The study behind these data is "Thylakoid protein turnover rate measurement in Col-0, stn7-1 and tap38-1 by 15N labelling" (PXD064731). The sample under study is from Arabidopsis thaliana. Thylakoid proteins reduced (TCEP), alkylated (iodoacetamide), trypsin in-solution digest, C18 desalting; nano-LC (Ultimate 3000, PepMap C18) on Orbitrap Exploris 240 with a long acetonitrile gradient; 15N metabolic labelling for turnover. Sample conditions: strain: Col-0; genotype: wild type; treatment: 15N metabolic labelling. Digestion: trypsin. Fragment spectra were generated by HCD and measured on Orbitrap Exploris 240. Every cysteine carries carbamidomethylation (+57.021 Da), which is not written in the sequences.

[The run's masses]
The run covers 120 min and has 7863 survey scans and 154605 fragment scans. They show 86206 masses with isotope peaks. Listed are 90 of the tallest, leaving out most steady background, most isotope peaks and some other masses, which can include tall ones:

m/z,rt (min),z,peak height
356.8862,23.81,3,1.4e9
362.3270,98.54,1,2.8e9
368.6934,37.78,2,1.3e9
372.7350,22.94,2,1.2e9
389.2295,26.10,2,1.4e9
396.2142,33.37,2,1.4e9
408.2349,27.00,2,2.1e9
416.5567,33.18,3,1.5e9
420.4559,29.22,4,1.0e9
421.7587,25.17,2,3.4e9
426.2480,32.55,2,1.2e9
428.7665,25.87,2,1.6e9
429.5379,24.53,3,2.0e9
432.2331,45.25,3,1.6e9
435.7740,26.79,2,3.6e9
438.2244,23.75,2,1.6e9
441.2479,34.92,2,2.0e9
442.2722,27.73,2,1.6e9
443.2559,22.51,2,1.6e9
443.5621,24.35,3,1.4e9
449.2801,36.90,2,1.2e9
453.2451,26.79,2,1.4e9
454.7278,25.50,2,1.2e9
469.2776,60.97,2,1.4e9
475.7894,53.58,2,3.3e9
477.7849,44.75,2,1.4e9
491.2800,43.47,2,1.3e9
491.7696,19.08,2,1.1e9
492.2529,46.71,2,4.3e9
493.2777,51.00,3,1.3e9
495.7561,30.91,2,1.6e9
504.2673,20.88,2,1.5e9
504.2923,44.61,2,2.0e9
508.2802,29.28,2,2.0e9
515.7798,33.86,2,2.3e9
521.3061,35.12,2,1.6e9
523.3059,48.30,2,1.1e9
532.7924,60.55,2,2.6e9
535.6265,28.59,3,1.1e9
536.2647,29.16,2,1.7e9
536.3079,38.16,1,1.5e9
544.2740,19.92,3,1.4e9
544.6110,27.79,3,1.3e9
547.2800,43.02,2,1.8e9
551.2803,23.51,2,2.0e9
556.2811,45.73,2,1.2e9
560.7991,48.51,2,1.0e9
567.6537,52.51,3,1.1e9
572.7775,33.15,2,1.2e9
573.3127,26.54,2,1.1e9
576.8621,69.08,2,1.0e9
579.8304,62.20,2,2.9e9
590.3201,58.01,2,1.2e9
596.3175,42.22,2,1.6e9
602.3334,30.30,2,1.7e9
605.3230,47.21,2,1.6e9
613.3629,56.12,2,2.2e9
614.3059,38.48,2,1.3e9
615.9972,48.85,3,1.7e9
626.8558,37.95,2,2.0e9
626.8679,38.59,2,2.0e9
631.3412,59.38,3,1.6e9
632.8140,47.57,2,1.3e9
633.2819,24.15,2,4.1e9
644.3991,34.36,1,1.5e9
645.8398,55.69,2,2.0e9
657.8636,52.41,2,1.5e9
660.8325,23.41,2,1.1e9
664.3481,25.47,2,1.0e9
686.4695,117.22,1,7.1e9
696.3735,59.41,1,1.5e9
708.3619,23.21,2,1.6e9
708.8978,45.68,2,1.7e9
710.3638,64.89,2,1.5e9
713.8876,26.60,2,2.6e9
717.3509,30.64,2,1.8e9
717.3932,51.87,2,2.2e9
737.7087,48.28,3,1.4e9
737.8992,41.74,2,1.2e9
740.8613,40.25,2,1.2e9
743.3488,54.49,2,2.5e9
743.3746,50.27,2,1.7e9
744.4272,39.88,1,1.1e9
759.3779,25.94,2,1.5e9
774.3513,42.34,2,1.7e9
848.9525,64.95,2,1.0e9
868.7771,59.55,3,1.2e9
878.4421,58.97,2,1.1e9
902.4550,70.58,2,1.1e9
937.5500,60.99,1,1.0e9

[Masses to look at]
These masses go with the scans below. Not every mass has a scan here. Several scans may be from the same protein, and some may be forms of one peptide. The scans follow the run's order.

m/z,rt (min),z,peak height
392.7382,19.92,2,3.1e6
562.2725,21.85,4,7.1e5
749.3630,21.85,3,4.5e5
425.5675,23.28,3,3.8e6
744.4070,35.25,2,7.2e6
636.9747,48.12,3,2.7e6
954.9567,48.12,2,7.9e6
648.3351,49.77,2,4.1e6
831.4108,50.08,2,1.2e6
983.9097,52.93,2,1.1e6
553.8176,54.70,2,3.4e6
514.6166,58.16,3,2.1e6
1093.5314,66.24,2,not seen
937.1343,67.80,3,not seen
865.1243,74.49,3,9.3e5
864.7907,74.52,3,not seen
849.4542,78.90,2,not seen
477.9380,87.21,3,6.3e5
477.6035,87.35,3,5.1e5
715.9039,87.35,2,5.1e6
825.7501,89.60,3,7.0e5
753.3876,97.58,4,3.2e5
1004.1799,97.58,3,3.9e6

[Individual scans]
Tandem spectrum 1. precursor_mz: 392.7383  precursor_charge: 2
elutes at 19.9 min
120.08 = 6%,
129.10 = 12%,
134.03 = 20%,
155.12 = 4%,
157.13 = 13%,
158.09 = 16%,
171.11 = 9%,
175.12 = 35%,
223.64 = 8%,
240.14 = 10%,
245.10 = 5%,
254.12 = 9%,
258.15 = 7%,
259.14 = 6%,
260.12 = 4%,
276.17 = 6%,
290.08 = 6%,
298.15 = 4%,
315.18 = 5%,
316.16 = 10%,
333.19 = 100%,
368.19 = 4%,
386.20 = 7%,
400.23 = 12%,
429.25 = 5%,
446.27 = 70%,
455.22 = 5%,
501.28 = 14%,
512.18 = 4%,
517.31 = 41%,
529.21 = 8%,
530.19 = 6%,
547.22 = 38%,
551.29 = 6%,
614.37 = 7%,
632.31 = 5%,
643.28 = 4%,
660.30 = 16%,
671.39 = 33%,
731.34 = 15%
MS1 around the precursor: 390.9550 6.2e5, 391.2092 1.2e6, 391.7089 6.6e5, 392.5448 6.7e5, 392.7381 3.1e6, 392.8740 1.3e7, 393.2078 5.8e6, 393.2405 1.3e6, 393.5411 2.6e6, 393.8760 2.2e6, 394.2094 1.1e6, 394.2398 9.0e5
Identified fragments:
175.12  y1+ +R
400.23  y3+ +PQ
501.28  y4+ +T
614.37  y5+ +I
671.39  y6+ +G
171.11  b2+ +IG
158.09  y1-NH3+
Match: IGITPQR
ID confidence: 98%
Protein: D-glycerate 3-kinase, chloroplastic (GLYK, Q944I4)

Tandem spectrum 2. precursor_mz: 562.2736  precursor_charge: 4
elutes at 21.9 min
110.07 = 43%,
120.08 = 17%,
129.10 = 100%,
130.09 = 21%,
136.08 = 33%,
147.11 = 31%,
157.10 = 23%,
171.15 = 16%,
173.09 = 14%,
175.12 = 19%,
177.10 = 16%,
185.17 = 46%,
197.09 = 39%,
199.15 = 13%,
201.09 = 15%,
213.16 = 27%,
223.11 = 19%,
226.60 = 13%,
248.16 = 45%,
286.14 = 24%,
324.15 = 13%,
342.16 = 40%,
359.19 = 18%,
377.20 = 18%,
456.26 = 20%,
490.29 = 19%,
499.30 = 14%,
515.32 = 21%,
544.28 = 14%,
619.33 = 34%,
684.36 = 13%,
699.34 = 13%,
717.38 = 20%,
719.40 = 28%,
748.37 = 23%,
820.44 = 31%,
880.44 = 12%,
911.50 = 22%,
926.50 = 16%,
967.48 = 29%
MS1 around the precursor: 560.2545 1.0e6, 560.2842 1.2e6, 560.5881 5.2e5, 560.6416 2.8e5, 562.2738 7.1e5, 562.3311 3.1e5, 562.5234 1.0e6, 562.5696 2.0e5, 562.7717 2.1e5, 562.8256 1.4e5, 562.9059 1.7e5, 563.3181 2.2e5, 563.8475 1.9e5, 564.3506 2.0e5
Identified fragments:
147.11  y1+ +K
248.16  y2+ +T
377.20  y3+ +E
619.33  y5+ +EI
748.37  y6+ +E
342.16  b3+ +GFH
129.10  y1-H2O+
130.09  y1-NH3+
359.19  y3-H2O+
324.15  b3-H2O+
177.10  a2+
110.07  imm. H
120.08  imm. F
Match: GFHIGGNKKDEDEAEEIETK
ID confidence: 90%
Protein: Metacaspase-4 (AMC4, O64517)

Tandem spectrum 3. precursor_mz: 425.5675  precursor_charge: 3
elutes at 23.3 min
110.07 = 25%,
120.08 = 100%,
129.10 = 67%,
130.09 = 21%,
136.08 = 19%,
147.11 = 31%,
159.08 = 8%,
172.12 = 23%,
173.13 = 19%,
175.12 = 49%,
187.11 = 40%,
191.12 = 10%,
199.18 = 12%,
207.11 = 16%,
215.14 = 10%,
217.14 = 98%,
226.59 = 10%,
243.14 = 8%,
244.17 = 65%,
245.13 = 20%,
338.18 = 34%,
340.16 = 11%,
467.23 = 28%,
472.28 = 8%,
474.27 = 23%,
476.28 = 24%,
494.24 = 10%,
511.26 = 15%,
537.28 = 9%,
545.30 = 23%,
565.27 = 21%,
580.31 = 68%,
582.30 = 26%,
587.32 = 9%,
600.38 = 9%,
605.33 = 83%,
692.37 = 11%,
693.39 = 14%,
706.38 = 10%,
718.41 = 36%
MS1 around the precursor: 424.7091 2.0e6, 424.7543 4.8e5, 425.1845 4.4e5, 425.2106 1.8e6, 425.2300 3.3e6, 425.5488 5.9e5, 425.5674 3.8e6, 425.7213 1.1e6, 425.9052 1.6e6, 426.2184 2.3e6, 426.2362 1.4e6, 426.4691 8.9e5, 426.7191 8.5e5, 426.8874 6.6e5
Identified fragments:
175.12  y1+ +R
338.18  y2+ +Y
467.23  y3+ +E
580.31  y4+ +L
693.39  y5+ +L
511.26  b5+
582.30  b6+ +A
494.24  b5-NH3+
565.27  b6-NH3+
340.16  internal PGNA
136.08  imm. Y
Match: KNPGNALLEYR
ID confidence: 99%
Protein: D-glycerate 3-kinase, chloroplastic (GLYK, Q944I4)

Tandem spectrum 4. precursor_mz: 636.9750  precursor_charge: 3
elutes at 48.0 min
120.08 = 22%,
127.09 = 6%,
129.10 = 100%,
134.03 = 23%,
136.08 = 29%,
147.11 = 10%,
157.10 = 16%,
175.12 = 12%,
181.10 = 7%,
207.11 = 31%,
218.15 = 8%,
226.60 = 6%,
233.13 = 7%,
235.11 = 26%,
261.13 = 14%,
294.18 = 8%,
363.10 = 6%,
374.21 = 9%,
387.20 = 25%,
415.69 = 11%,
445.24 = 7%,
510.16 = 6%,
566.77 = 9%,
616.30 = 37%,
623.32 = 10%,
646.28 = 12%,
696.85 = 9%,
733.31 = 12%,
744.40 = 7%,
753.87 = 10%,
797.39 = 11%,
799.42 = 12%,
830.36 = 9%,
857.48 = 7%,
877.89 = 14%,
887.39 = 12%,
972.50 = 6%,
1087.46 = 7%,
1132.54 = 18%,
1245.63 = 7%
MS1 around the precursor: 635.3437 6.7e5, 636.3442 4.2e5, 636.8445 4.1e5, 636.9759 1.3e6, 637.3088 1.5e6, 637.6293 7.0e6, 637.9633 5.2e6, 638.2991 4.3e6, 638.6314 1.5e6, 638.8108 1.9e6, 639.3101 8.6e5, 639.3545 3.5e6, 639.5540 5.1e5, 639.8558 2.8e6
Identified fragments:
175.12  y1+ +R
387.20  y3+ +PD
646.28  y6+ +GSD
733.31  y7+ +S
830.36  y8+ +P
415.69  y8++
887.39  y9+ +G
1087.46  y11+ +AE
235.11  b2+ +AY
445.24  b4+ +LP
1245.63  b12-H2O+
207.11  a2+
374.21  internal YLP
136.08  imm. Y
Match: AYLPTLYAEGPSGSDPDR
ID confidence: 99%
Protein: D-glycerate 3-kinase, chloroplastic (GLYK, Q944I4)

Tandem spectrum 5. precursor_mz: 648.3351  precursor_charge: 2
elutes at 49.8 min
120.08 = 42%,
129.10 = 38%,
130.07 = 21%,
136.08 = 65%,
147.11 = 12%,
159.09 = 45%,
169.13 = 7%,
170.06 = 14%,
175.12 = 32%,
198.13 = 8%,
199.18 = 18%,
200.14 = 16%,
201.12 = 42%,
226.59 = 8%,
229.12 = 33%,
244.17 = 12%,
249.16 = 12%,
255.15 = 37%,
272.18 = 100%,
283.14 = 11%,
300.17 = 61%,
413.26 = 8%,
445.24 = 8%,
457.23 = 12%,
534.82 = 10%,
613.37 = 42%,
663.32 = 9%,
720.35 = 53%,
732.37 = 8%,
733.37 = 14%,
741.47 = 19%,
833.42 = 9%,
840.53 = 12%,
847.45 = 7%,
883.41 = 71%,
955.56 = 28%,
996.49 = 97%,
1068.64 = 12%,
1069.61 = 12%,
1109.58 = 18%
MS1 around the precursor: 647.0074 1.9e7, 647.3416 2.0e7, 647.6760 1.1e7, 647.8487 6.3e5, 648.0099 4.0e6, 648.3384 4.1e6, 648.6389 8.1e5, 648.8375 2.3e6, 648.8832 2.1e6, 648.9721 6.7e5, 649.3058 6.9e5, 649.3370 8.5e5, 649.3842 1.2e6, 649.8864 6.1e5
Identified fragments:
175.12  y1+ +R
663.32  y5+
720.35  y6+ +G
883.41  y7+ +Y
996.49  y8+ +L
1109.58  y9+ +L
300.17  b2+ +WL
413.26  b3+ +L
272.18  a2+
136.08  imm. Y
159.09  imm. W
Match: WLLYGSQLCR
ID confidence: 99%
Protein: D-glycerate 3-kinase, chloroplastic (GLYK, Q944I4)

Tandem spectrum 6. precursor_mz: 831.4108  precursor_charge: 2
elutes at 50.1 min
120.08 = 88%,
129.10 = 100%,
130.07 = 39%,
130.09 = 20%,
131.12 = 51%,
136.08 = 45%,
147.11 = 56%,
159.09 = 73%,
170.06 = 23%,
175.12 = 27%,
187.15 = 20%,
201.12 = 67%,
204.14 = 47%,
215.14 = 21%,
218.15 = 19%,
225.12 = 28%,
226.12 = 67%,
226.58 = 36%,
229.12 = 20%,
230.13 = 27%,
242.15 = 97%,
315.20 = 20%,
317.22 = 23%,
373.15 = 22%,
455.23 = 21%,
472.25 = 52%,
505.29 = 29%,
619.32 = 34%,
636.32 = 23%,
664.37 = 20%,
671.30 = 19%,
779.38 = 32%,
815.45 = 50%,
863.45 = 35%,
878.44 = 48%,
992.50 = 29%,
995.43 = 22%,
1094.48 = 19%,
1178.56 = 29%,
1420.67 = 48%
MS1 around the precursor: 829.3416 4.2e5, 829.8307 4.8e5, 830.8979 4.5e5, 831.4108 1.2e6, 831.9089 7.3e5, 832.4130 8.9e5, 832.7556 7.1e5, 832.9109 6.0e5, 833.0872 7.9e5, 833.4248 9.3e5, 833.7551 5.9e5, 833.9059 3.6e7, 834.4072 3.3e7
Identified fragments:
147.11  y1+ +K
204.14  y2+ +G
317.22  y3+ +L
505.29  y5+ +GM
636.32  y6+ +M
863.45  y9+ +GGL
992.50  y10+ +E
1178.56  y12+ +GE
1420.67  y15+ +AGN
242.15  b2+ +LQ
129.10  y1-H2O+
130.09  y1-NH3+
225.12  b2-NH3+
Match: LQAGNGEEGGLMGMLGK
ID confidence: 99%
Protein: Metacaspase-4 (AMC4, O64517)

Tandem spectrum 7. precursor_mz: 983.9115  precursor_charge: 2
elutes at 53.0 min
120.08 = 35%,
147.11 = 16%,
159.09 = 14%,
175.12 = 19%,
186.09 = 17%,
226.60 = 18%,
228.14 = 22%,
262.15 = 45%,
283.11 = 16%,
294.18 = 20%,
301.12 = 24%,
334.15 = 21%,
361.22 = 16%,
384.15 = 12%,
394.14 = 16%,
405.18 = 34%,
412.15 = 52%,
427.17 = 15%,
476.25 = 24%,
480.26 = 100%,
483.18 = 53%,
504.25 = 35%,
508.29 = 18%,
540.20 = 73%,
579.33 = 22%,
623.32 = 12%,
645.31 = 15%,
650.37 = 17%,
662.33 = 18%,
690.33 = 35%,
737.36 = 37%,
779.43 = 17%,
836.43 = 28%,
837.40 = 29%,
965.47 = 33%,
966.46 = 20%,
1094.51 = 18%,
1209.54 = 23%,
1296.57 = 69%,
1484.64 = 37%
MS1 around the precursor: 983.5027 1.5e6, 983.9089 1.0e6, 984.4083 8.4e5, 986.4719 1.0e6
Identified fragments:
175.12  y1+ +R
262.15  y2+ +S
361.22  y3+ +V
508.29  y4+ +F
623.32  y5+ +D
737.36  y6+ +N
836.43  y7+ +V
965.47  y8+ +E
1094.51  y9+ +E
1209.54  y10+ +D
1296.57  y11+ +S
1484.64  y13+ +GM
412.15  b4+
483.18  b5+ +A
540.20  b6+ +G
394.14  b4-H2O+
384.15  a4+
186.09  internal GQ
301.12  internal DGQ
120.08  imm. F
Match: (-17.03)-QDGQAGMSDEEVNDFVSR
ID confidence: 99%
Protein: D-glycerate 3-kinase, chloroplastic (GLYK, Q944I4)

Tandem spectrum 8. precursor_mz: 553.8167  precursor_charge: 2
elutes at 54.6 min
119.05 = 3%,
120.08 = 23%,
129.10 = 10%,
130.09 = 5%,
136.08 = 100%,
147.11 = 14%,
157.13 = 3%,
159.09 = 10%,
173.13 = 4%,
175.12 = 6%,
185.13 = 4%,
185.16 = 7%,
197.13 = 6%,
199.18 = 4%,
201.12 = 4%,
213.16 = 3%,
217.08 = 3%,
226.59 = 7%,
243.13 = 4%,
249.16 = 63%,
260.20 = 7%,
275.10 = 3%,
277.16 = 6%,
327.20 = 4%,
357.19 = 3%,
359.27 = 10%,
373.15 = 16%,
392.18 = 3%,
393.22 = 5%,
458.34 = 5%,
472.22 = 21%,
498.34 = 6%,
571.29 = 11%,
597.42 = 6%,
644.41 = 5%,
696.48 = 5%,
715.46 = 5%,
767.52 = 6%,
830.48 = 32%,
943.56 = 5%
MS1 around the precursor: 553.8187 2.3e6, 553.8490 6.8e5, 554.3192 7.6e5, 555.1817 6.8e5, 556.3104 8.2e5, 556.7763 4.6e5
Identified fragments:
147.11  y1+ +K
260.20  y2+ +I
359.27  y3+ +V
458.34  y4+ +V
644.41  y5+ +W
715.46  y6+ +A
830.48  y7+ +D
943.56  y8+ +I
277.16  b2+ +YI
392.18  b3+ +D
129.10  y1-H2O+
130.09  y1-NH3+
249.16  a2+
185.16  internal VI-CO
213.16  internal VI
357.19  internal AWV
373.15  internal DAW
472.22  internal DAWV
136.08  imm. Y
159.09  imm. W
Match: YIDAWVVIK
ID confidence: 99%
Protein: D-glycerate 3-kinase, chloroplastic (GLYK, Q944I4)

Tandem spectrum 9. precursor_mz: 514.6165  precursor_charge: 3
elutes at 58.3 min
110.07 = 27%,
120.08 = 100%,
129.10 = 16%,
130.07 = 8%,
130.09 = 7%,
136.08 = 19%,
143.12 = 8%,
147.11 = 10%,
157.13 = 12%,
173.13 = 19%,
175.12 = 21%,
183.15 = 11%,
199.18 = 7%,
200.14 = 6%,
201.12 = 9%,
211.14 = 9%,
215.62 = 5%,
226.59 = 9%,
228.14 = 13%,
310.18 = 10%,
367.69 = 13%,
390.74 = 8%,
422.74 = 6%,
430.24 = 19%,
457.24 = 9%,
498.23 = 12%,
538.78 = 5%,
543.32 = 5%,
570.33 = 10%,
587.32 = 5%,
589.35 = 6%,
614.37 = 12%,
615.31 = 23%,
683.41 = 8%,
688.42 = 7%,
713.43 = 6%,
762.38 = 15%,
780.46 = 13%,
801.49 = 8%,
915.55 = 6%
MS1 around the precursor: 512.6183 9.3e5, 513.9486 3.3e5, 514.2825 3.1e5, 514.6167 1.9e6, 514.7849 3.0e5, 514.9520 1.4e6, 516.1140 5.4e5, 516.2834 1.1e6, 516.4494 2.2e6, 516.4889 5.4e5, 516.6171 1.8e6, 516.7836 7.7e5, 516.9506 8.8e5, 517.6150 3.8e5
Identified fragments:
147.11  y1+ +K
310.18  y2+ +Y
457.24  y3+ +F
570.33  y4+ +L
683.41  y5+ +L
780.46  y6+ +P
390.74  y6++
201.12  b2+ +SI
615.31  b5+ +REE
762.38  b6+ +F
129.10  y1-H2O+
130.09  y1-NH3+
173.13  a2+
587.32  a5+
183.15  internal PL-CO
211.14  internal PL
120.08  imm. F
136.08  imm. Y
Match: SIREEFPLLFYK
ID confidence: 99%
Protein: sphingolipid 8-(E/Z)-desaturase (AT9943_LOCUS9591, A0A7G2EHC9)

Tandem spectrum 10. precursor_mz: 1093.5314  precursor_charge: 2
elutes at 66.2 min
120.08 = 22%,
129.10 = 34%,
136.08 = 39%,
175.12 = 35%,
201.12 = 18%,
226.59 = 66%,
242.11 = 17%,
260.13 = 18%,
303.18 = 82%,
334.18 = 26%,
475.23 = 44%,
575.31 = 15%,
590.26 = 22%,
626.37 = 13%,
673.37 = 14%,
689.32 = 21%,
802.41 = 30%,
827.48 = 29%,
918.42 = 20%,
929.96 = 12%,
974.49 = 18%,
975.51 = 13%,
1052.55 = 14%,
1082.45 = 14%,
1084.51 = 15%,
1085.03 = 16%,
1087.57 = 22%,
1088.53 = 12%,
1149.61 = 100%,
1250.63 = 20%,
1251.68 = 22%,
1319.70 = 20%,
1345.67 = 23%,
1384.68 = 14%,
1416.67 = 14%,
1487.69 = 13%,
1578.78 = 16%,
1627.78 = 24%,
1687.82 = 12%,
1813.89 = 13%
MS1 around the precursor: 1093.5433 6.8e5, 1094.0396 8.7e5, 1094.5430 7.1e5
Identified fragments:
175.12  y1+ +R
673.37  y6+
802.41  y7+ +E
974.49  y9+ +TA
1087.57  y10+ +L
1250.63  y11+ +Y
1627.78  y14+ +DDF
1813.89  y16+ +SV
260.13  b3+ +SAT
1384.68  b13+
242.11  b3-H2O+
918.42  b9-H2O+
1084.51  precursor-H2O++
1085.03  precursor-NH3++
120.08  imm. F
136.08  imm. Y
Match: SATISVDDFYLTAEGQAELR
ID confidence: 90%
Protein: D-glycerate 3-kinase, chloroplastic (GLYK, Q944I4)

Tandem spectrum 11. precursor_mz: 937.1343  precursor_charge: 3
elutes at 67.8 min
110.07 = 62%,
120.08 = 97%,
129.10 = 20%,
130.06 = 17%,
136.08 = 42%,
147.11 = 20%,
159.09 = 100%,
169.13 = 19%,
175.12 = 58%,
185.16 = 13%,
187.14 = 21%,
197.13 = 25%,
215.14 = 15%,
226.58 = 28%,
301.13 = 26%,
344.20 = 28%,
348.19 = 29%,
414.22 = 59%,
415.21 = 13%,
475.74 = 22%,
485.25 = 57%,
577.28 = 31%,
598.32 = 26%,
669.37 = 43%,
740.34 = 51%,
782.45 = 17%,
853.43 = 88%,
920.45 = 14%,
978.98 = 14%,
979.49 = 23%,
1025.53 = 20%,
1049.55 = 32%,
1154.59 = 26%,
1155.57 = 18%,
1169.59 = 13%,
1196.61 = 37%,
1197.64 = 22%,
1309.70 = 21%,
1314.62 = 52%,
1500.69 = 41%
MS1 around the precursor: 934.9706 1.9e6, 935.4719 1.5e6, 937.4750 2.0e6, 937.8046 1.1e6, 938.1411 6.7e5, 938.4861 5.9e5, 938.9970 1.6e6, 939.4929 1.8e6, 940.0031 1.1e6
Identified fragments:
147.11  y1+ +K
348.19  y3+ +NS
485.25  y4+ +H
669.37  y6+ +AL
782.45  y7+ +I
1025.53  y9+ +DQ
1154.59  y10+ +E
1314.62  y11+ +C
1500.69  y12+ +W
978.98  y16++
414.22  b3+ +LYH
577.28  b4+ +Y
740.34  b5+ +Y
853.43  b6+ +I
475.74  b7++ +P
1049.55  b8+ +V
1196.61  b9+ +F
1309.70  b10+ +I
129.10  y1-H2O+
169.13  internal PV-CO
197.13  internal PV
301.13  internal YH
344.20  internal PVF
110.07  imm. H
120.08  imm. F
136.08  imm. Y
159.09  imm. W
Match: LYHYYIPVFIWCEDQIALHNSK
ID confidence: 99%
Protein: D-glycerate 3-kinase, chloroplastic (GLYK, Q944I4)

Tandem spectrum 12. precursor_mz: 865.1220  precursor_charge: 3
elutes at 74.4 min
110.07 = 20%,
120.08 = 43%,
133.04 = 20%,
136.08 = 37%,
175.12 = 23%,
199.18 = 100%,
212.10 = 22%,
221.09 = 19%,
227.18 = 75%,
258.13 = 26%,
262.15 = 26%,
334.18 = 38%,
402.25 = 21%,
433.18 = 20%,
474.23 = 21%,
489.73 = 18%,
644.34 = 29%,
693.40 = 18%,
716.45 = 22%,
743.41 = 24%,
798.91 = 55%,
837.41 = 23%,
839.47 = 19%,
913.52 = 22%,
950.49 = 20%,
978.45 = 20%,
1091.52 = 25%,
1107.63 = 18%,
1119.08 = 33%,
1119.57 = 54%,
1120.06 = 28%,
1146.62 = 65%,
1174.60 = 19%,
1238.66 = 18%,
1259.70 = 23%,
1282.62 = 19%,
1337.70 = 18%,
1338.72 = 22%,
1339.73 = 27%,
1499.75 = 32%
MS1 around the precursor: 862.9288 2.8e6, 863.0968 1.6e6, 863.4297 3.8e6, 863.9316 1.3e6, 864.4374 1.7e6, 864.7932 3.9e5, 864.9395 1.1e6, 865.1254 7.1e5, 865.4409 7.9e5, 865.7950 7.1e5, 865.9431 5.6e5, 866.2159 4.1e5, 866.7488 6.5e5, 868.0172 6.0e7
Identified fragments:
837.41  y7+
950.49  y8+ +I
1146.62  y10+ +PV
1259.70  y11+ +L
1119.08  y19++
227.18  b2+ +LL
1174.60  y20-H2O++
199.18  a2+
110.07  imm. H
120.08  imm. F
133.04  imm. C(cam)
1119.57  y19++ isotope
Match: LLEPQDCVQHILPVIVNFSQDK with an M+1 precursor
ID confidence: 45%
Other candidates: LLEPQDCVQ(+0.98)HILPVIVNFSQDK 20%; LLEPQ(+0.98)DCVQHILPVIVNFSQDK 20%
Protein: Serine/threonine-protein phosphatase 2A 65 kDa regulatory subunit A beta isoform (PP2AA2, Q38950)

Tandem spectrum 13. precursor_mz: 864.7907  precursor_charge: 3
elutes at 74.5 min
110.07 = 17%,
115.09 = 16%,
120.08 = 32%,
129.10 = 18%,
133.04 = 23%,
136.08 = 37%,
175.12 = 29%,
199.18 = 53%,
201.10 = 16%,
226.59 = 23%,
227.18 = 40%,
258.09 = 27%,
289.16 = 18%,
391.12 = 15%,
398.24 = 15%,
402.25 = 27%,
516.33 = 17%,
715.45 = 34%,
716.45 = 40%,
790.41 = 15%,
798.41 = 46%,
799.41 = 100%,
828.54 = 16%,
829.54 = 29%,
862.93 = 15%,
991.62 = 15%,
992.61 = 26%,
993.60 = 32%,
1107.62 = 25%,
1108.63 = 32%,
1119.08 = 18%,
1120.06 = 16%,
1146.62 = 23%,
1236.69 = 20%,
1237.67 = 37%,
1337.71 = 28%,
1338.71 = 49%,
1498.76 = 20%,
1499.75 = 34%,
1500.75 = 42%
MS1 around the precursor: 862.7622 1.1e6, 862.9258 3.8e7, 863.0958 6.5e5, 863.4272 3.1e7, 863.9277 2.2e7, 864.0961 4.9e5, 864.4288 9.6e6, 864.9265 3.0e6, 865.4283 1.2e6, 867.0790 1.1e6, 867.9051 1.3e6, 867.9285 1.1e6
Identified fragments:
1146.62  y10+
1119.08  y19++
227.18  b2+ +LL
129.10  y1-H2O+
199.18  a2+
110.07  imm. H
120.08  imm. F
133.04  imm. C(cam)
Match: LLEPQDCVQHILPVIVNFSQDK
ID confidence: 60%
Protein: Serine/threonine-protein phosphatase 2A 65 kDa regulatory subunit A beta isoform (PP2AA2, Q38950), if the peptide is right

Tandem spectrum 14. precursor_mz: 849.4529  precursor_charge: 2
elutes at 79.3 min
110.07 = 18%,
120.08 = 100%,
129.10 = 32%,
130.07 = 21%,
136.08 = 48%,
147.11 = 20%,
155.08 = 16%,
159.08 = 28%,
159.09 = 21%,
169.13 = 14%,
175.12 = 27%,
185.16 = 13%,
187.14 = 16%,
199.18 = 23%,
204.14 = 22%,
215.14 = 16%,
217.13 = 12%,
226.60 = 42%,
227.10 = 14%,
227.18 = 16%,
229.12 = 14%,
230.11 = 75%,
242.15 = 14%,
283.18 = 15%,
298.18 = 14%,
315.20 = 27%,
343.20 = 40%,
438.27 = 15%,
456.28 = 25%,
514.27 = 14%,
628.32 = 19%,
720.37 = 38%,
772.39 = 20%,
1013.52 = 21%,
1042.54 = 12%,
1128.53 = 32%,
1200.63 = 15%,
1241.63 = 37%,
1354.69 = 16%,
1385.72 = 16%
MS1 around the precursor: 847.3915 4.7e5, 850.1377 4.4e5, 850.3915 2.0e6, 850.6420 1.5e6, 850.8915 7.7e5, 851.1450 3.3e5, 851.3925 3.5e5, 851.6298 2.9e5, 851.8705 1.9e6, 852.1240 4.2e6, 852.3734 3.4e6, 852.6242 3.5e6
Identified fragments: none
Match: unassigned

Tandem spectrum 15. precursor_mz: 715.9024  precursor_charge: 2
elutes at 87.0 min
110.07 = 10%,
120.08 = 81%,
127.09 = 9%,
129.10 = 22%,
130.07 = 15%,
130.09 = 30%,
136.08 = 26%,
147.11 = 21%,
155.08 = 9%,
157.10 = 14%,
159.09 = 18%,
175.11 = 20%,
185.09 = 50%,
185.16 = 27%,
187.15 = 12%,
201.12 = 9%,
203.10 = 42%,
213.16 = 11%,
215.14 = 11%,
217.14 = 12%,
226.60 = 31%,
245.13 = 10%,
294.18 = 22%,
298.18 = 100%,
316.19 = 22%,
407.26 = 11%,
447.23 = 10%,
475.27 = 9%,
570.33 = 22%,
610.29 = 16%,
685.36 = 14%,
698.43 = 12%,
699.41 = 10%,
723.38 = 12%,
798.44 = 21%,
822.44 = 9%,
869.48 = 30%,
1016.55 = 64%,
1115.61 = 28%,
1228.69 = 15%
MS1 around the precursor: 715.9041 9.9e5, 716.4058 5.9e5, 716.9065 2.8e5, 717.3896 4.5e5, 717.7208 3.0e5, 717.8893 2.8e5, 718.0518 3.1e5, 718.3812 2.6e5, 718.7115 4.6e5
Identified fragments:
147.11  y1+ +K
294.18  y2+ +F
407.26  y3+ +L
570.33  y4+ +Y
685.36  y5+ +D
798.44  y6+ +L
869.48  y7+ +A
1016.55  y8+ +F
1115.61  y9+ +V
1228.69  y10+ +L
203.10  b2+ +TT
316.19  b3+ +L
129.10  y1-H2O+
130.09  y1-NH3+
185.09  b2-H2O+
298.18  b3-H2O+
175.11  a2+
185.16  internal LV-CO
187.15  internal TL-CO
213.16  internal LV
215.14  internal TL
447.23  internal FALD
120.08  imm. F
136.08  imm. Y
Match: TTLVFALDYLFK
ID confidence: 99%
Protein: D-glycerate 3-kinase, chloroplastic (GLYK, Q944I4)

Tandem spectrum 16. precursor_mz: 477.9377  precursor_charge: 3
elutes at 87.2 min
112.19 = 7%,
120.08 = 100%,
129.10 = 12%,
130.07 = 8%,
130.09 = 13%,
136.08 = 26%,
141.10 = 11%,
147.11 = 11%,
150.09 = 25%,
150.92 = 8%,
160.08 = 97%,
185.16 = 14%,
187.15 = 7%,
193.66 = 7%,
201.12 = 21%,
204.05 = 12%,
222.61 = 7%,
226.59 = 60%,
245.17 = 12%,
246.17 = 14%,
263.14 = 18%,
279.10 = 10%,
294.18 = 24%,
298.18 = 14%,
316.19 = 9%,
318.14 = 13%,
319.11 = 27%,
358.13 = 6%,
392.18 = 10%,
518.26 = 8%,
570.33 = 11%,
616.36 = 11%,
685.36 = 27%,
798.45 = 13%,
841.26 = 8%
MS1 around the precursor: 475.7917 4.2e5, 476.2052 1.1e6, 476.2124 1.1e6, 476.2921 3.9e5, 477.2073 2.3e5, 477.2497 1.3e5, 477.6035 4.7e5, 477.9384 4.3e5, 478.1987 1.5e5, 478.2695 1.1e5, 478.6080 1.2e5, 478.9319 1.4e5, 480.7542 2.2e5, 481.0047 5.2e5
Identified fragments:
147.11  y1+ +K
294.18  y2+ +F
570.33  y4+ +YL
685.36  y5+ +D
316.19  b3+ +TTL
129.10  y1-H2O+
130.09  y1-NH3+
298.18  b3-H2O+
392.18  internal LDY
120.08  imm. F
136.08  imm. Y
Match: TTLVFALDYLFK with an M+1 precursor
ID confidence: 99%
Protein: D-glycerate 3-kinase, chloroplastic (GLYK, Q944I4)

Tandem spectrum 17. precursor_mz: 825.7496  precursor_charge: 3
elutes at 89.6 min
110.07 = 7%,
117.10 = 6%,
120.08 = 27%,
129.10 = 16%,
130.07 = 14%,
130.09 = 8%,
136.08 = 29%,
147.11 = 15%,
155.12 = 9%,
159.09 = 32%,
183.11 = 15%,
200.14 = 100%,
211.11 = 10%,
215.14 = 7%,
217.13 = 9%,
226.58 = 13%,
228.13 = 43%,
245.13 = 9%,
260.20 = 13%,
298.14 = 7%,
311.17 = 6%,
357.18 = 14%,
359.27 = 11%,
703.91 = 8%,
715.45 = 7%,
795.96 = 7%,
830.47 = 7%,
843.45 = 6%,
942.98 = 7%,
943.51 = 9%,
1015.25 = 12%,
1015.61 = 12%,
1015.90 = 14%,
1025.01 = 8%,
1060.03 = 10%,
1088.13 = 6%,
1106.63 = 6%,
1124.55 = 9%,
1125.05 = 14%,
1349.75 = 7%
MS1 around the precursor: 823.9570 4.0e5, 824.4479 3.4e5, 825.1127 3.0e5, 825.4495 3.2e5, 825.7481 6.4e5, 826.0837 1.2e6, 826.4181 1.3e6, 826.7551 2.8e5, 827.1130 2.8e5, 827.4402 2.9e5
Relative to scan 8, the neutral mass is about 1368.61 Da heavier. Shared peaks include that scan's y1+, y2+, y3+, y6+ and y7+.
Identified fragments:
147.11  y1+ +K
260.20  y2+ +I
359.27  y3+ +V
715.45  y6+ +AWV
830.47  y7+ +D
1106.63  y9+ +YI
1349.75  y11+ +DK
942.98  y15++
1060.03  y17++ +AY
1124.55  y18++ +E
228.13  b2+ +NL
357.18  b3+ +E
129.10  y1-H2O+
130.09  y1-NH3+
211.11  b2-NH3+
200.14  a2+
136.08  imm. Y
159.09  imm. W
1125.05  y18++ isotope
Match: NLEAYYDAWDKYIDAWVVIK
ID confidence: 99%
Protein: D-glycerate 3-kinase, chloroplastic (GLYK, Q944I4)

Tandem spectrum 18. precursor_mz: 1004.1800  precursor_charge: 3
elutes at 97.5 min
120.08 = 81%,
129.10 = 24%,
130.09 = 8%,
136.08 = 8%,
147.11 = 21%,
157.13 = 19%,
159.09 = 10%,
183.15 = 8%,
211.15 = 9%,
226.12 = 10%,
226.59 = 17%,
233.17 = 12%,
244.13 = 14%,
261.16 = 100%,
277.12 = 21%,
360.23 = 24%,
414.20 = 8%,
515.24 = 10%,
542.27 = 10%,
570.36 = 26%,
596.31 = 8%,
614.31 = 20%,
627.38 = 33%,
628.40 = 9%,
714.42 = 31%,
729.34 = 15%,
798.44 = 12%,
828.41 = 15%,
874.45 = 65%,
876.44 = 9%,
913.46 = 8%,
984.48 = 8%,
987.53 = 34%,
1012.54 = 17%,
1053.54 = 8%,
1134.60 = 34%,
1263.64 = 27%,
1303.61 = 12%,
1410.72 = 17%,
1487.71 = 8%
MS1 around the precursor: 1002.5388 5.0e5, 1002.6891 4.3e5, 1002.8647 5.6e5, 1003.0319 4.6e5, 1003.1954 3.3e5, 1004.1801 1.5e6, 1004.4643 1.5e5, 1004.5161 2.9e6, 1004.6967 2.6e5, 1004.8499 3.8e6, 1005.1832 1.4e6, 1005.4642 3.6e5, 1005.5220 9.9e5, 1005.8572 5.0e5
Identified fragments:
147.11  y1+ +K
261.16  y2+ +N
360.23  y3+ +V
570.36  y5+ +PL
627.38  y6+ +G
714.42  y7+ +S
874.45  y8+ +C
987.53  y9+ +I
1134.60  y10+ +F
1263.64  y11+ +E
1410.72  y12+ +F
798.44  b8+
913.46  b9+ +D
1012.54  b10+ +V
129.10  y1-H2O+
130.09  y1-NH3+
244.13  y2-NH3+
157.13  a2+
183.15  internal LP-CO
211.15  internal LP
277.12  internal FE
414.20  internal PTTN
120.08  imm. F
Match: ALPTTNTVDVSSVSDLFEFICSGPLVNK
ID confidence: 99%
Protein: D-glycerate 3-kinase, chloroplastic (GLYK, Q944I4)

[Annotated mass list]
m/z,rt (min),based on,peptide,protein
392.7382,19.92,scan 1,IGITPQR,GLYK
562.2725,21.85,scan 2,GFHIGGNKKDEDEAEEIETK,AMC4
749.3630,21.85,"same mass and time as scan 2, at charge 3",GFHIGGNKKDEDEAEEIETK,AMC4
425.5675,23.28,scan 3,KNPGNALLEYR,GLYK
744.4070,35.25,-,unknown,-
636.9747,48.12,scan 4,AYLPTLYAEGPSGSDPDR,GLYK
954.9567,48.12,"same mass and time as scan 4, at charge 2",AYLPTLYAEGPSGSDPDR,GLYK
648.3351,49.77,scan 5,WLLYGSQLCR,GLYK
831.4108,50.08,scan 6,LQAGNGEEGGLMGMLGK,AMC4
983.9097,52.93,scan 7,(-17.03)-QDGQAGMSDEEVNDFVSR,GLYK
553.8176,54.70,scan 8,YIDAWVVIK,GLYK
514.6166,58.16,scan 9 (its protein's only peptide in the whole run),SIREEFPLLFYK,sphingolipid 8-(E/Z)-desaturase (A0A7G2EHC9) (rests on one peptide)
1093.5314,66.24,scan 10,SATISVDDFYLTAEGQAELR,GLYK
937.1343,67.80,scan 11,LYHYYIPVFIWCEDQIALHNSK,GLYK
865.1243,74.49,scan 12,LLEPQDCVQHILPVIVNFSQDK with an M+1 precursor (modification uncertain),PP2AA2
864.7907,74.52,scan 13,LLEPQDCVQHILPVIVNFSQDK (uncertain),"PP2AA2, if the peptide is right"
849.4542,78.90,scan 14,unknown,-
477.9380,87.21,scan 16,TTLVFALDYLFK with an M+1 precursor,GLYK
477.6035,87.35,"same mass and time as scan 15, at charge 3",TTLVFALDYLFK,GLYK
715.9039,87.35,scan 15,TTLVFALDYLFK,GLYK
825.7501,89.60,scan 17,NLEAYYDAWDKYIDAWVVIK,GLYK
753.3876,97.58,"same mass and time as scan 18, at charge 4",ALPTTNTVDVSSVSDLFEFICSGPLVNK,GLYK
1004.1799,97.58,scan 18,ALPTTNTVDVSSVSDLFEFICSGPLVNK,GLYK

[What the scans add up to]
- Scans 1, 3, 4, 5, 7, 8, 10, 11, 15, 16, 17 and 18: 11 peptides of D-glycerate 3-kinase, chloroplastic (GLYK, Q944I4). These scans cover residues 110-144, 152-161, 178-199, 222-233, 239-258, 260-270, 360-379, 399-416 and 423-440 of its 456 residues.
- Scans 2 and 6: 2 peptides of Metacaspase-4 (AMC4, O64517). These scans cover residues 191-210 and 277-293 of its 418 residues.